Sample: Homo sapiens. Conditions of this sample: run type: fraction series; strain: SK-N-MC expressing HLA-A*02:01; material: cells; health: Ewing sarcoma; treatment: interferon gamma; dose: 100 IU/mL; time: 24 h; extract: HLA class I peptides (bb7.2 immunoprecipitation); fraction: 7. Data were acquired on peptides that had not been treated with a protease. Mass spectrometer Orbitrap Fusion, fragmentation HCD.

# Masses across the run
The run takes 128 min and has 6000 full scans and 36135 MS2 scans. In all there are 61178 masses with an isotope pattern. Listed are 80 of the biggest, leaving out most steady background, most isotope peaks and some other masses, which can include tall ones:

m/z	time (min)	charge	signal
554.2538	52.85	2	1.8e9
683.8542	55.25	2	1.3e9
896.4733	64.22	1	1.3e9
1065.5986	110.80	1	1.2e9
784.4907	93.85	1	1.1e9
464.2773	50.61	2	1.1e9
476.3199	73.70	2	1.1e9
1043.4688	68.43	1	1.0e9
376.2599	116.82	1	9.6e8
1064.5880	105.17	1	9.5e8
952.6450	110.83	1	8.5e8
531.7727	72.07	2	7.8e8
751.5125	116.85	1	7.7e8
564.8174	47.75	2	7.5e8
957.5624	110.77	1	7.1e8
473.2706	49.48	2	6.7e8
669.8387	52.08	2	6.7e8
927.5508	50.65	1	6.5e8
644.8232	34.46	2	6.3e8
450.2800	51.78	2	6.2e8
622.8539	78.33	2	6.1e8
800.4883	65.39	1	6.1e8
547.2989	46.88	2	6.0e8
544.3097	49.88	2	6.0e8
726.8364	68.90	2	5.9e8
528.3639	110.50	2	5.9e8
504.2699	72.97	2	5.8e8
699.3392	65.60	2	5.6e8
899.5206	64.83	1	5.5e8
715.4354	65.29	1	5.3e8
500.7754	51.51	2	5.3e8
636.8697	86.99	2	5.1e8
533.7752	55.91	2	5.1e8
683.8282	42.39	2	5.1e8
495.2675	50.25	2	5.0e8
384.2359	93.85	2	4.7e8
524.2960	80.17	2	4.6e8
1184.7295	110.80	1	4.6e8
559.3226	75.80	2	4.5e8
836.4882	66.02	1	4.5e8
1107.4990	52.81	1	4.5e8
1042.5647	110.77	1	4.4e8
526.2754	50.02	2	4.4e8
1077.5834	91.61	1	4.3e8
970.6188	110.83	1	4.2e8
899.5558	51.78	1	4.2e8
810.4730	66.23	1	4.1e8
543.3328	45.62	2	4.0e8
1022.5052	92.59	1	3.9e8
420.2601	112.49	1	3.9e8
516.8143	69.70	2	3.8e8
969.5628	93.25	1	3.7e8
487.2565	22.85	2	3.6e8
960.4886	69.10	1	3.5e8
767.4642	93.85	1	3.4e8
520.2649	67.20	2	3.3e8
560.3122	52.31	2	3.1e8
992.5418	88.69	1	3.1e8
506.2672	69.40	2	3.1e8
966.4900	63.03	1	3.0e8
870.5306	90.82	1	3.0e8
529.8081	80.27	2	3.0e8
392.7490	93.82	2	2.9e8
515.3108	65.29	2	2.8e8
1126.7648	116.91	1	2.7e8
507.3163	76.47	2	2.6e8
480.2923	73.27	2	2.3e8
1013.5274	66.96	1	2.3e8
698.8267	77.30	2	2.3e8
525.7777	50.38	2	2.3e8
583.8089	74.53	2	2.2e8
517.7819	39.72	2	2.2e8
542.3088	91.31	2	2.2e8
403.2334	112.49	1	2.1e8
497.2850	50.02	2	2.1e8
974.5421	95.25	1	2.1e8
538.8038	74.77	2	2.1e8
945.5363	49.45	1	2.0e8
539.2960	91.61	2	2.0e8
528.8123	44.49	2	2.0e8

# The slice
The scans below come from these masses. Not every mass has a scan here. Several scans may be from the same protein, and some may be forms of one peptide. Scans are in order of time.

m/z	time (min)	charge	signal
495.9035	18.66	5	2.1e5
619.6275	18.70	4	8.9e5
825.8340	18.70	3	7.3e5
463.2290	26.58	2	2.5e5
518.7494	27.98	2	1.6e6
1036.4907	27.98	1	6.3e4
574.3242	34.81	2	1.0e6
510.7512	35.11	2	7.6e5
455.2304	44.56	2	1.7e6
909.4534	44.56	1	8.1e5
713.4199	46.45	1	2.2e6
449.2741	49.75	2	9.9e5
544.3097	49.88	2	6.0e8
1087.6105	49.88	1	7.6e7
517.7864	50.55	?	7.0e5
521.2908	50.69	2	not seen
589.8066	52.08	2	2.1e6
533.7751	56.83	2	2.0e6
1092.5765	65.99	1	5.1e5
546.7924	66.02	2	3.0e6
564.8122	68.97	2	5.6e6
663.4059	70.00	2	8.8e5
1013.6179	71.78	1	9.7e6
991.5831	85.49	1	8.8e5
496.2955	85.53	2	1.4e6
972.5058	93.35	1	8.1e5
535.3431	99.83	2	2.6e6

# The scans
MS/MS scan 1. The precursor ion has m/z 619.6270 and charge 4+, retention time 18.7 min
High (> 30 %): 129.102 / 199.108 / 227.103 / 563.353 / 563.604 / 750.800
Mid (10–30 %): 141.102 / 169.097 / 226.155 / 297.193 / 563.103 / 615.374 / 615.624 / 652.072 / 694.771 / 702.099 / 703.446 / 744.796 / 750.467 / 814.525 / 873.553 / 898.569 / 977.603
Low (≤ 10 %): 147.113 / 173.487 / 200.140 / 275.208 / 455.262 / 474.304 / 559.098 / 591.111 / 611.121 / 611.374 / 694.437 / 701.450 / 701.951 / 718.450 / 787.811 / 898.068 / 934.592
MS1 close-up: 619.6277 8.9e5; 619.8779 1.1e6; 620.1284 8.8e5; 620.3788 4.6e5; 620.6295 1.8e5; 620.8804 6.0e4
Candidates, best first:
#1 PEPAKSAPAPKKGSKKAVTKAQKK (confidence 90%)
Peak assignments: y1-H2O at 129.102 | a2 at 199.108 | b2 at 227.103 | precursor-NH3⁴⁺ M+1 at 615.624 | internal PAK at 297.193 | y20³⁺ M+1 at 694.771 | precursor-NH3⁴⁺ at 615.374 | y6 at 703.446 | y22⁴⁺ at 563.103 | y22³⁺ at 750.467 | y8 at 873.553 | internal PAKSA at 455.262 | y17²⁺ at 898.068 | y1 at 147.113 | y4 at 474.304 | y13²⁺ M+1 at 701.951 | y13²⁺ at 701.450 | y2 at 275.208 | y20³⁺ at 694.437

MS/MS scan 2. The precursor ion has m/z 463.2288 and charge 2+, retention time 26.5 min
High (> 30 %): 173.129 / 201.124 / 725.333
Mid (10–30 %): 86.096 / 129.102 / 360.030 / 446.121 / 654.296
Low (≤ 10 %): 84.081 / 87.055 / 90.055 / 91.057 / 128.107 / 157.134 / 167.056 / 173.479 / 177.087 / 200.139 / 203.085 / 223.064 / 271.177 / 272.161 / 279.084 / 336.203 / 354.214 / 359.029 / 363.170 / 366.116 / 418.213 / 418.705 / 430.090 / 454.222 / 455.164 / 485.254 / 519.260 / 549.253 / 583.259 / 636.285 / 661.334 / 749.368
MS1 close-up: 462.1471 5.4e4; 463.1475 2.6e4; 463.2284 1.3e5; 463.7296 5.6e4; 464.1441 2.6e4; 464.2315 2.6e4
Candidates, best first:
#1 SIAAKMM[Oxidation]SA (confidence 60%)
#2 SIAAKM[Oxidation]MSA (confidence 40%)
The fragments leave the site open.
Peak assignments, assuming the first: a2 at 173.129 | y7 at 725.333 | b2 at 201.124 | imm L/I at 86.096 | y6 at 654.296 | y5 at 583.259 | imm K-NH3 at 84.081 | y2 at 177.087 | y7-CH4SO at 661.334 | b3 at 272.161 | y7²⁺ at 363.170 | b8²⁺ at 418.705 | internal AAK at 271.177 | y6-H2O at 636.285 | b7 at 749.368 | precursor-H2O²⁺ at 454.222 | internal MM[Oxidation] at 279.084 | y5-CH4SO at 519.260 | internal AK at 200.139 | y4 at 455.164 | internal MM[Oxidation]S at 366.116 | y1 at 90.055

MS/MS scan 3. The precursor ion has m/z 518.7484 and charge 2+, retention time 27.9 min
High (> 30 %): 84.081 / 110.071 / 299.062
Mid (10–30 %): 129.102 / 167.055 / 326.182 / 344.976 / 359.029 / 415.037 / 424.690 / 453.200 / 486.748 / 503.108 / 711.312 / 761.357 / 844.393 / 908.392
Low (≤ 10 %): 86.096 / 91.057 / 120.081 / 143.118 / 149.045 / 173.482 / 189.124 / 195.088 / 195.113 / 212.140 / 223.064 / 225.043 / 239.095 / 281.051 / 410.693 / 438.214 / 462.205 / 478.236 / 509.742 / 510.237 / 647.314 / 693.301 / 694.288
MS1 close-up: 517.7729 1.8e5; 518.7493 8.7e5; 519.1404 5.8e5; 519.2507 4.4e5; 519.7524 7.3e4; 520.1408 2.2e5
Candidates, best first:
#1 KM[Oxidation]SNSFHGI (confidence 99%)
Peak assignments: imm H at 110.071 | imm K-NH3 at 84.081 | precursor-CH4SO²⁺ at 486.748 | y3 at 326.182 | b6 at 711.312 | y7 at 761.357 | y8 at 908.392 | b7²⁺ at 424.690 | y8-CH4SO at 844.393 | b8²⁺ at 453.200 | imm F at 120.081 | precursor-NH3²⁺ at 510.237 | b2-CH4SO at 212.140 | b6-CH4SO at 647.314 | precursor-H2O²⁺ at 509.742 | b6-NH3 at 694.288 | b6-H2O at 693.301 | y2 at 189.124 | imm L/I at 86.096

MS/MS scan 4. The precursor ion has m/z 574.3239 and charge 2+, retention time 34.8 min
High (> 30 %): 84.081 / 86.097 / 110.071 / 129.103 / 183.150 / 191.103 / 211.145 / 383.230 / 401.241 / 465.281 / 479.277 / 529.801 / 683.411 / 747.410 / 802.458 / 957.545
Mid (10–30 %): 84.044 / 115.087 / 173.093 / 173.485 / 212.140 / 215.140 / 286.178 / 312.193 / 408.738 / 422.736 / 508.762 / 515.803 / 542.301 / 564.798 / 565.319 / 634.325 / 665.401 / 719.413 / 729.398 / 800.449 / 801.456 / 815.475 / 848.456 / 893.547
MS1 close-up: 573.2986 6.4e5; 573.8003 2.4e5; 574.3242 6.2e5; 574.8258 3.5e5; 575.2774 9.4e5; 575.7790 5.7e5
Candidates, best first:
#1 KM[Oxidation]KETIPLTA (confidence 95%)
Peak assignments: imm K-NH3 at 84.081 | y2 at 191.103 | b6 at 747.410 | imm L/I at 86.097 | y4 at 401.241 | b6-CH4SO at 683.411 | b9²⁺ at 529.801 | b8 at 957.545 | b8²⁺ at 479.277 | y4-H2O at 383.230 | internal TIP at 312.193 | b8-CH4SO at 893.547 | precursor-H2O²⁺ at 565.319 | b6-H2O at 729.398 | b7²⁺ at 422.736 | b2-CH4SO at 212.140 | y2-H2O at 173.093 | a6 at 719.413 | y3-H2O at 286.178 | b5 at 634.325 | imm E-H2O at 84.044

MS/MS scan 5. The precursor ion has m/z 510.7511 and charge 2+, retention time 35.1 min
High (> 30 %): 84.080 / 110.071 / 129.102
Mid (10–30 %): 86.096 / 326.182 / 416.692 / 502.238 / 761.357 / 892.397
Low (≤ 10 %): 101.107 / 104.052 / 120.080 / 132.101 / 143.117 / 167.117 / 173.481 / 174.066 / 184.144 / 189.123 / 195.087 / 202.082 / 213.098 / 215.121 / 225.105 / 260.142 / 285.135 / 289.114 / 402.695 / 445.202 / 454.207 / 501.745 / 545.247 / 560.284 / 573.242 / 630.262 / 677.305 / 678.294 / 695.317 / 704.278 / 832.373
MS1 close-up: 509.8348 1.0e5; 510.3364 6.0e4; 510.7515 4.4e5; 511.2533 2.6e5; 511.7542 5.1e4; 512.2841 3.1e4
Compared with scan 3, the neutral mass is about 15.99 Da lighter. Shared peaks include that scan's y2, y3 and y7. Moved by the same mass, divided by the ion's charge: that scan's b6 to 695.317, b7²⁺ to 416.692, b8²⁺ to 445.202, y8 to 892.397.
Candidates, best first:
#1 KMSNSFHGI (confidence 99%)
Peak assignments: imm K-NH3 at 84.080 | imm H at 110.071 | y8 at 892.397 | y7 at 761.357 | y3 at 326.182 | imm L/I at 86.096 | precursor-NH3²⁺ at 502.238 | b7²⁺ at 416.692 | internal HG at 195.087 | b6 at 695.317 | b8²⁺ at 445.202 | imm F at 120.080 | internal SN at 202.082 | imm M at 104.052 | y1 at 132.101 | y2 at 189.123 | internal FH at 285.135 | b6-NH3 at 678.294 | precursor-H2O²⁺ at 501.745 | a1 at 101.107 | b2 at 260.142 | b6-H2O at 677.305 | y5 at 560.284 | b7 at 832.373 | internal SNS at 289.114

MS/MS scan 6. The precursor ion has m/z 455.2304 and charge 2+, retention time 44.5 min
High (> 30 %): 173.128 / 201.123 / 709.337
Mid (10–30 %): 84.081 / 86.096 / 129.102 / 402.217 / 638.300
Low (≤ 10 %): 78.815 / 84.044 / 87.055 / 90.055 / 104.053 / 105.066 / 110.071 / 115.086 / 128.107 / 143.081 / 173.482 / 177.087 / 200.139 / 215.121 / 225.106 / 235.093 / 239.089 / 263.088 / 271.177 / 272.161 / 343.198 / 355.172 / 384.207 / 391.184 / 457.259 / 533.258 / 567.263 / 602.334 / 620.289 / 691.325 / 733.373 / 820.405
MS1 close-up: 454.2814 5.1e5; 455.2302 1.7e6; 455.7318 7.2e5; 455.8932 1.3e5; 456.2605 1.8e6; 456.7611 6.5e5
Candidates, best first:
#1 SIAAKMMSA (confidence 99%)
Peak assignments: a2 at 173.128 | y7 at 709.337 | b2 at 201.123 | imm L/I at 86.096 | imm K-NH3 at 84.081 | internal AAKM at 402.217 | y6 at 638.300 | y5 at 567.263 | y2 at 177.087 | b3 at 272.161 | y6-H2O at 620.289 | b7 at 733.373 | internal AK at 200.139 | internal AAK at 271.177 | imm M at 104.053 | y1 at 90.055 | internal MM-CO at 235.093 | internal MM at 263.088 | y7-H2O at 691.325 | y7²⁺ at 355.172 | b6 at 602.334 | b8 at 820.405 | internal AA at 143.081 | b4 at 343.198 | internal KMM at 391.184 | internal AA-CO at 115.086

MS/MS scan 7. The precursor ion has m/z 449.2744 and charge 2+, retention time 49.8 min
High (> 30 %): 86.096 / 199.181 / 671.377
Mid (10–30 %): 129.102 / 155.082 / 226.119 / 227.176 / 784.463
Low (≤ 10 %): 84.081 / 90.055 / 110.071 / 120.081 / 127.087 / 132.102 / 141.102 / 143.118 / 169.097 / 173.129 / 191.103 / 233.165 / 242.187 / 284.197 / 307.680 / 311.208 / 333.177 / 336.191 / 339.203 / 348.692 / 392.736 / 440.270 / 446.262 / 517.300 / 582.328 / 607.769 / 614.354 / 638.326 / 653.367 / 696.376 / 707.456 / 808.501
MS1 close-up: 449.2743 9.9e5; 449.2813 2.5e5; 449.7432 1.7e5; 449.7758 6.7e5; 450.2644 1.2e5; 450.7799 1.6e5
Candidates, best first:
#1 LLGPALKDA (confidence 99%)
Peak assignments: imm L/I at 86.096 | y7 at 671.377 | a2 at 199.181 | b2 at 227.176 | internal GPA at 226.119 | y8 at 784.463 | internal GP at 155.082 | y6 at 614.354 | y3 at 333.177 | internal GP-CO at 127.087 | y7²⁺ at 336.191 | imm K-NH3 at 84.081 | internal LGPA at 339.203 | b3 at 284.197 | y6²⁺ at 307.680 | precursor-H2O²⁺ at 440.270 | internal PA at 169.097 | internal LK at 242.187 | y5 at 517.300 | y4 at 446.262 | y1 at 90.055 | internal PA-CO at 141.102 | y8²⁺ at 392.736 | y7-H2O at 653.367 | b8 at 808.501

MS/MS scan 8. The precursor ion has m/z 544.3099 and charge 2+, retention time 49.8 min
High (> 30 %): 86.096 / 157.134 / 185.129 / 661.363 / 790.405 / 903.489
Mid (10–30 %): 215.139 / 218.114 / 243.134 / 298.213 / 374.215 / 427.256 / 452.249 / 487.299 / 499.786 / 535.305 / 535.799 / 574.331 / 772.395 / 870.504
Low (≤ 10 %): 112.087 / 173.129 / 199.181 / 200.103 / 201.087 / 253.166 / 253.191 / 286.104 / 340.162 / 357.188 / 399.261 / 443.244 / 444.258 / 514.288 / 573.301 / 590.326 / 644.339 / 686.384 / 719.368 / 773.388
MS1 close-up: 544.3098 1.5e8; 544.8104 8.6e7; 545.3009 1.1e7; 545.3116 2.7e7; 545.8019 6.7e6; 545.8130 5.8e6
Candidates, best first:
#1 ALLESSLRQA (confidence 99%)
Peak assignments: y6 at 661.363 | imm L/I at 86.096 | y7 at 790.405 | a2 at 157.134 | y8 at 903.489 | b2 at 185.129 | y8²⁺ at 452.249 | y5 at 574.331 | b8 at 870.504 | b3 at 298.213 | internal LE at 243.134 | b9²⁺ at 499.786 | internal LE-CO at 215.139 | y2 at 218.114 | y3 at 374.215 | y4 at 487.299 | precursor-NH3²⁺ at 535.799 | b4 at 427.256 | precursor-H2O²⁺ at 535.305 | y7-H2O at 772.395 | y3-NH3 at 357.188 | y2-H2O at 200.103 | y2-NH3 at 201.087 | internal SSLR at 444.258 | b5 at 514.288 | y8-H2O²⁺ at 443.244 | y6-NH3 at 644.339 | imm R-NH3 at 112.087 | a4 at 399.261

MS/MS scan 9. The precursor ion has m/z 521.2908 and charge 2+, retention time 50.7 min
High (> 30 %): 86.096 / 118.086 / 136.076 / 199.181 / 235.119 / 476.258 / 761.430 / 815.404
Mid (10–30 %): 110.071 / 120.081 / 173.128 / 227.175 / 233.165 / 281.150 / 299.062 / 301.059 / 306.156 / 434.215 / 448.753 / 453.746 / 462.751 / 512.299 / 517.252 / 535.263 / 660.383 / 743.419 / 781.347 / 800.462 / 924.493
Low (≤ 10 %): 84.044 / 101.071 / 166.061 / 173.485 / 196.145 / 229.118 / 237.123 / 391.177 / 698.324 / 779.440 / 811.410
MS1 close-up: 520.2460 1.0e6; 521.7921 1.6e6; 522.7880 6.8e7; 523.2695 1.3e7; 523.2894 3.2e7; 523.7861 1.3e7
Candidates, best first:
#1 LLPHAQTYV (confidence 98%)
Peak assignments: imm Y at 136.076 | imm L/I at 86.096 | y7 at 815.404 | internal PH at 235.119 | a2 at 199.181 | y1 at 118.086 | b7 at 761.430 | b2 at 227.175 | b8 at 924.493 | b8²⁺ at 462.751 | y2 at 281.150 | imm H at 110.071 | b6 at 660.383 | internal PHAQ at 434.215 | b7-H2O at 743.419 | internal PHAQT at 535.263 | internal PHA at 306.156 | b8-H2O²⁺ at 453.746 | imm Q-NH3 at 84.044 | internal PHAQTY at 698.324 | imm Q at 101.071

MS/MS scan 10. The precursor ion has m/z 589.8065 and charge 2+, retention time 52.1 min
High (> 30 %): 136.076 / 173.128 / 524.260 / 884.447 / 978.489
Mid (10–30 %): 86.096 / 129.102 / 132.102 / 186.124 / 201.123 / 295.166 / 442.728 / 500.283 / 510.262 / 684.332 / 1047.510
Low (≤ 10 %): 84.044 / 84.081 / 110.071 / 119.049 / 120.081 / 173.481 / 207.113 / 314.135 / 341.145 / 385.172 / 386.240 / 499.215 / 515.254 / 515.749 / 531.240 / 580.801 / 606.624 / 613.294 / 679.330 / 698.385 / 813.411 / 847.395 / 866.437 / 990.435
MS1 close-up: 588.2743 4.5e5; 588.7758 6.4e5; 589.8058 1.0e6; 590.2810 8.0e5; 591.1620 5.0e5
Candidates, best first:
#1 SLGKNPTDAYL (confidence 99%)
Peak assignments: imm Y at 136.076 | b9 at 884.447 | a2 at 173.128 | b10²⁺ at 524.260 | y9 at 978.489 | y2 at 295.166 | b2 at 201.123 | imm L/I at 86.096 | b9²⁺ at 442.728 | b10 at 1047.510 | y1 at 132.102 | b5 at 500.283 | internal GK at 186.124 | b8 at 813.411 | precursor-H2O²⁺ at 580.801 | internal PTDA at 385.172 | internal PTD at 314.135 | imm K-NH3 at 84.081 | b10-H2O²⁺ at 515.254 | b9-H2O at 866.437 | y6 at 679.330 | b7 at 698.385 | b10-NH3²⁺ at 515.749 | b4 at 386.240

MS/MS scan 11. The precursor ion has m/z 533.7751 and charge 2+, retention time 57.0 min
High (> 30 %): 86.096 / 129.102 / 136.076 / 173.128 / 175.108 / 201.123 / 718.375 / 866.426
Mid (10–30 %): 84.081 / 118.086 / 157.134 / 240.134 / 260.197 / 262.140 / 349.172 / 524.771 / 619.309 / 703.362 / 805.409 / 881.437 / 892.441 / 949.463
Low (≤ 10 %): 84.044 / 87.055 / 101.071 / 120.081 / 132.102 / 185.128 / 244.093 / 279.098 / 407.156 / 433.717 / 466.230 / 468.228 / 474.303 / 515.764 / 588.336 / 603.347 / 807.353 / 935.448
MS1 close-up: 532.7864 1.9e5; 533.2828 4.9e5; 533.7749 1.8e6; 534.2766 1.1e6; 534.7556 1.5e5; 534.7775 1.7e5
Candidates, best first:
#1 KIFDDVSSGV (confidence 99%)
Peak assignments: imm L/I at 86.096 | b6 at 718.375 | y2 at 175.108 | y1 at 118.086 | imm K-NH3 at 84.081 | b9 at 949.463 | b8 at 892.441 | b7 at 805.409 | b5 at 619.309 | precursor-H2O²⁺ at 524.771 | y3 at 262.140 | y4 at 349.172 | imm F at 120.081 | y8-H2O at 807.353 | b9-H2O²⁺ at 466.230
Probable co-eluting peptide: SLYDQAEKL [z=2] - y1 at 132.102 | b2 at 201.123 | y2 at 260.197 | y5 at 588.336 | y6 at 703.362 | y7 at 866.426 | b8 at 935.448

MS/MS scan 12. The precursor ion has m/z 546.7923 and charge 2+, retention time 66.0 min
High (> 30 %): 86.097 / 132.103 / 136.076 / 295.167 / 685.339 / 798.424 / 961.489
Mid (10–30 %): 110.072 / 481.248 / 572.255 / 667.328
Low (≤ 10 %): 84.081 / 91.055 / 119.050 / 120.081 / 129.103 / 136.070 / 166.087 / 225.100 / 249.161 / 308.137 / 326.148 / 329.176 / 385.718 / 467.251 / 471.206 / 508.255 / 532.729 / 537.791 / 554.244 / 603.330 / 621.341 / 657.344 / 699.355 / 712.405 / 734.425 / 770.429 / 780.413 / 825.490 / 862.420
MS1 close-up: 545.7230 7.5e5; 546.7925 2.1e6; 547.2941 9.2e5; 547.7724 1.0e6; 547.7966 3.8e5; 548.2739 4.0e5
Candidates, best first:
#1 VM[Oxidation]SHTLIYI (confidence 95%)
Peak assignments: imm Y at 136.076 | b7 at 798.424 | imm L/I at 86.097 | y2 at 295.167 | b8 at 961.489 | y1 at 132.103 | b6 at 685.339 | b8²⁺ at 481.248 | imm H at 110.072 | b5 at 572.255 | b6-H2O at 667.328 | b5-H2O at 554.244 | a7 at 770.429 | a6 at 657.344 | b7-H2O at 780.413 | b4 at 471.206 | b7-CH4SO at 734.425 | precursor-H2O²⁺ at 537.791 | internal SHT-H2O at 308.137 | internal SHT at 326.148 | b6-CH4SO at 621.341 | b5-CH4SO at 508.255 | internal SH at 225.100

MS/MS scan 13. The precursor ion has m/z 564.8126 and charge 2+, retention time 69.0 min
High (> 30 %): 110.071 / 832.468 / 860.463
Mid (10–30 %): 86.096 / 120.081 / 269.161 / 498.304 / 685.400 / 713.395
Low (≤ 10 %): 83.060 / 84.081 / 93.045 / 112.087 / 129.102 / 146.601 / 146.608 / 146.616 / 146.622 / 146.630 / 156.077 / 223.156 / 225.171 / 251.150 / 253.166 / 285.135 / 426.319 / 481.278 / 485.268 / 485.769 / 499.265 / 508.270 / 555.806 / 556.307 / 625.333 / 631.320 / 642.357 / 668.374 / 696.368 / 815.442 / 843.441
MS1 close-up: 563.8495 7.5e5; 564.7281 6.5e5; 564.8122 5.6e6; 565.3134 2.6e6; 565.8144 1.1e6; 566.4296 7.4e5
Candidates, best first:
#1 RLLDSGAFHL (confidence 99%)
Peak assignments: imm H at 110.071 | b8 at 860.463 | a8 at 832.468 | imm F at 120.081 | y2 at 269.161 | b7 at 713.395 | b4 at 498.304 | a7 at 685.400 | imm L/I at 86.096 | b9²⁺ at 499.265 | b6 at 642.357 | b4-NH3 at 481.278 | y2-H2O at 251.150 | b2-NH3 at 253.166 | internal FH at 285.135 | y6 at 631.320 | precursor-H2O²⁺ at 555.806 | b6-NH3 at 625.333 | imm R-NH3 at 112.087 | b7-NH3 at 696.368 | b8-NH3 at 843.441

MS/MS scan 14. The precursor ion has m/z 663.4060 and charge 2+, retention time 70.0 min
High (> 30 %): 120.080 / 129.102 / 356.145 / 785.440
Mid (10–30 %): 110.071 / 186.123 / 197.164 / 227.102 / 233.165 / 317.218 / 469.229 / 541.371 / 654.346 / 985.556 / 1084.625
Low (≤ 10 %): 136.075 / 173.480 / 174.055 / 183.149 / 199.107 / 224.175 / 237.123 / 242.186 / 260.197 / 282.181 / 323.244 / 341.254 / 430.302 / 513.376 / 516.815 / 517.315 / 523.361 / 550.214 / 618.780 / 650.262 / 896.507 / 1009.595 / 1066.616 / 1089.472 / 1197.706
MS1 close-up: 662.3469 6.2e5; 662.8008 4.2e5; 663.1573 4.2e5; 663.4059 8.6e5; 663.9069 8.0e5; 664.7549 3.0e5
Candidates, best first:
#1 KLVSIPEEIGKL (confidence 99%)
Peak assignments: y7 at 785.440 | internal PEE at 356.145 | y10 at 1084.625 | b5 at 541.371 | y9 at 985.556 | y3 at 317.218 | internal PEEIGK at 654.346 | internal IPEE at 469.229 | y11 at 1197.706 | b9 at 1009.595 | b5-H2O at 523.361 | b2 at 242.186 | b2-H2O at 224.175 | b10 at 1066.616 | a5 at 513.376 | y2 at 260.197 | y4 at 430.302 | b3 at 341.254 | b3-H2O at 323.244 | b8 at 896.507

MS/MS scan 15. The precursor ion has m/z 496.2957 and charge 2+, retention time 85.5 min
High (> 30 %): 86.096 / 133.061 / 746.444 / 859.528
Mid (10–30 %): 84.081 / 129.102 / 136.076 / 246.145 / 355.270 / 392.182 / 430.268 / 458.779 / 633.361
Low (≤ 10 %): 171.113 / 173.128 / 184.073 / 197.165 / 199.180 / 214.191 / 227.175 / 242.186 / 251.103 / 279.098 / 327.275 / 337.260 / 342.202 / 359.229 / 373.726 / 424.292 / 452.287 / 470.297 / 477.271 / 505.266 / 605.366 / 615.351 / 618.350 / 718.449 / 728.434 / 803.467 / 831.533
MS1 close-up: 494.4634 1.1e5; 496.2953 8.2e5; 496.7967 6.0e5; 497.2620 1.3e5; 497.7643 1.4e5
Candidates, best first:
#1 KLIDYILGG (confidence 99%)
Peak assignments: imm L/I at 86.096 | b6 at 746.444 | y2 at 133.061 | b7 at 859.528 | imm K-NH3 at 84.081 | b5 at 633.361 | y3 at 246.145 | b8²⁺ at 458.779 | b3 at 355.270 | imm Y at 136.076 | b7²⁺ at 430.268 | internal IDY at 392.182 | internal LG at 171.113 | b4 at 470.297 | internal LIDY at 505.266 | a6 at 718.449 | internal DY at 279.098 | b3-H2O at 337.260 | a5 at 605.366 | internal LI at 227.175 | internal DY-CO at 251.103 | a2 at 214.191 | b6-H2O at 728.434 | internal LID at 342.202 | y4 at 359.229 | a3 at 327.275 | b2 at 242.186 | internal LI-CO at 199.180 | b5-H2O at 615.351 | a7 at 831.533 | b4-H2O at 452.287 | b6²⁺ at 373.726

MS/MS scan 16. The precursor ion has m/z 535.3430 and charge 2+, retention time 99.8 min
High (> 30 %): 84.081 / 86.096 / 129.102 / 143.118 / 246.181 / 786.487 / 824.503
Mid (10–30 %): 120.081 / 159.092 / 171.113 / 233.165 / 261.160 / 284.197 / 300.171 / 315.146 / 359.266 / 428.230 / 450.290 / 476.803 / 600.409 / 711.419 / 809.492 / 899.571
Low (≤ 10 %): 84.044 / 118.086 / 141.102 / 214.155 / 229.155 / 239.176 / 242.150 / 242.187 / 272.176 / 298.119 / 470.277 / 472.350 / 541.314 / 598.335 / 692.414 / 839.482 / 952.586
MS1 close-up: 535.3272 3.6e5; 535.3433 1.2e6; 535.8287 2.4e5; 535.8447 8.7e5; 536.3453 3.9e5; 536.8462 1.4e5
Candidates, best first:
#1 GLLWQIIKV (confidence 99%)
Peak assignments: imm L/I at 86.096 | b7 at 824.503 | y2 at 246.181 | a2 at 143.118 | y6 at 786.487 | imm K-NH3 at 84.081 | internal LWQ at 428.230 | internal WQ at 315.146 | imm W at 159.092 | b2 at 171.113 | y7 at 899.571 | b8²⁺ at 476.803 | y5 at 600.409 | b3 at 284.197 | b6 at 711.419 | y7²⁺ at 450.290 | internal LW at 300.171 | y3 at 359.266 | internal LLWQ at 541.314 | y1 at 118.086 | b4 at 470.277 | internal IK at 242.187 | internal LW-CO at 272.176 | y4 at 472.350 | imm Q-NH3 at 84.044 | b5 at 598.335 | y2-NH3 at 229.155 | internal QI at 242.150 | internal QI-CO at 214.155

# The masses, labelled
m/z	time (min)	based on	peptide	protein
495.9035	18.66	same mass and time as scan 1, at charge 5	PEPAKSAPAPKKGSKKAVTKAQKK	H2BC11 (or a close relative)
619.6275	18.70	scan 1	PEPAKSAPAPKKGSKKAVTKAQKK	H2BC11 (or a close relative)
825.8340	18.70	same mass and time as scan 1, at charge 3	PEPAKSAPAPKKGSKKAVTKAQKK	H2BC11 (or a close relative)
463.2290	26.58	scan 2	SIAAKMM[Oxidation]SA (site uncertain)	IFI27 (or a close relative)
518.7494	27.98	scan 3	KM[Oxidation]SNSFHGI	RHOBTB3
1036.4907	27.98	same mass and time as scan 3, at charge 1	KM[Oxidation]SNSFHGI	RHOBTB3
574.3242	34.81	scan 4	KM[Oxidation]KETIPLTA	CCND1
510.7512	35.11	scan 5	KMSNSFHGI	RHOBTB3
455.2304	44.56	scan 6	SIAAKMMSA	IFI27 (or a close relative)
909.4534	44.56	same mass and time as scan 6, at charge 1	SIAAKMMSA	IFI27 (or a close relative)
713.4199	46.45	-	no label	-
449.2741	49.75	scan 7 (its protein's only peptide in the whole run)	LLGPALKDA	RFC2 (rests on one peptide)
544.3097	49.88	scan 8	ALLESSLRQA	CCND1
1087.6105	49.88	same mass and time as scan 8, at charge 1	ALLESSLRQA	CCND1
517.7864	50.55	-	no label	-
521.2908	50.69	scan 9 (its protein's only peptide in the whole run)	LLPHAQTYV	USB1 (rests on one peptide)
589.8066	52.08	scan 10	SLGKNPTDAYL	MYL12B
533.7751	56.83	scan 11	KIFDDVSSGV	ARFGAP1
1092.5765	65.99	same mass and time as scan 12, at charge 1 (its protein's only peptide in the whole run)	VM[Oxidation]SHTLIYI	UTP25 (rests on one peptide)
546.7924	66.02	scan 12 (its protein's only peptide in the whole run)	VM[Oxidation]SHTLIYI	UTP25 (rests on one peptide)
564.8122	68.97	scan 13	RLLDSGAFHL	MOCS3
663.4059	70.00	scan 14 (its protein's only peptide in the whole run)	KLVSIPEEIGKL	LRCH2 (rests on one peptide)
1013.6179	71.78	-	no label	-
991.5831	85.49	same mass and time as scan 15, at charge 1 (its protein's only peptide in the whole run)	KLIDYILGG	PPP1R15B (rests on one peptide)
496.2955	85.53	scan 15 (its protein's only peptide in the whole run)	KLIDYILGG	PPP1R15B (rests on one peptide)
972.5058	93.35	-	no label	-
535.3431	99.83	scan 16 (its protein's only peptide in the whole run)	GLLWQIIKV	PLS1 (rests on one peptide)

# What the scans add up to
- Scans 4 and 8: 2 peptides of G1/S-specific cyclin-D1 (CCND1, P24385). These scans cover residues 112-121 and 253-262 of its 295 residues.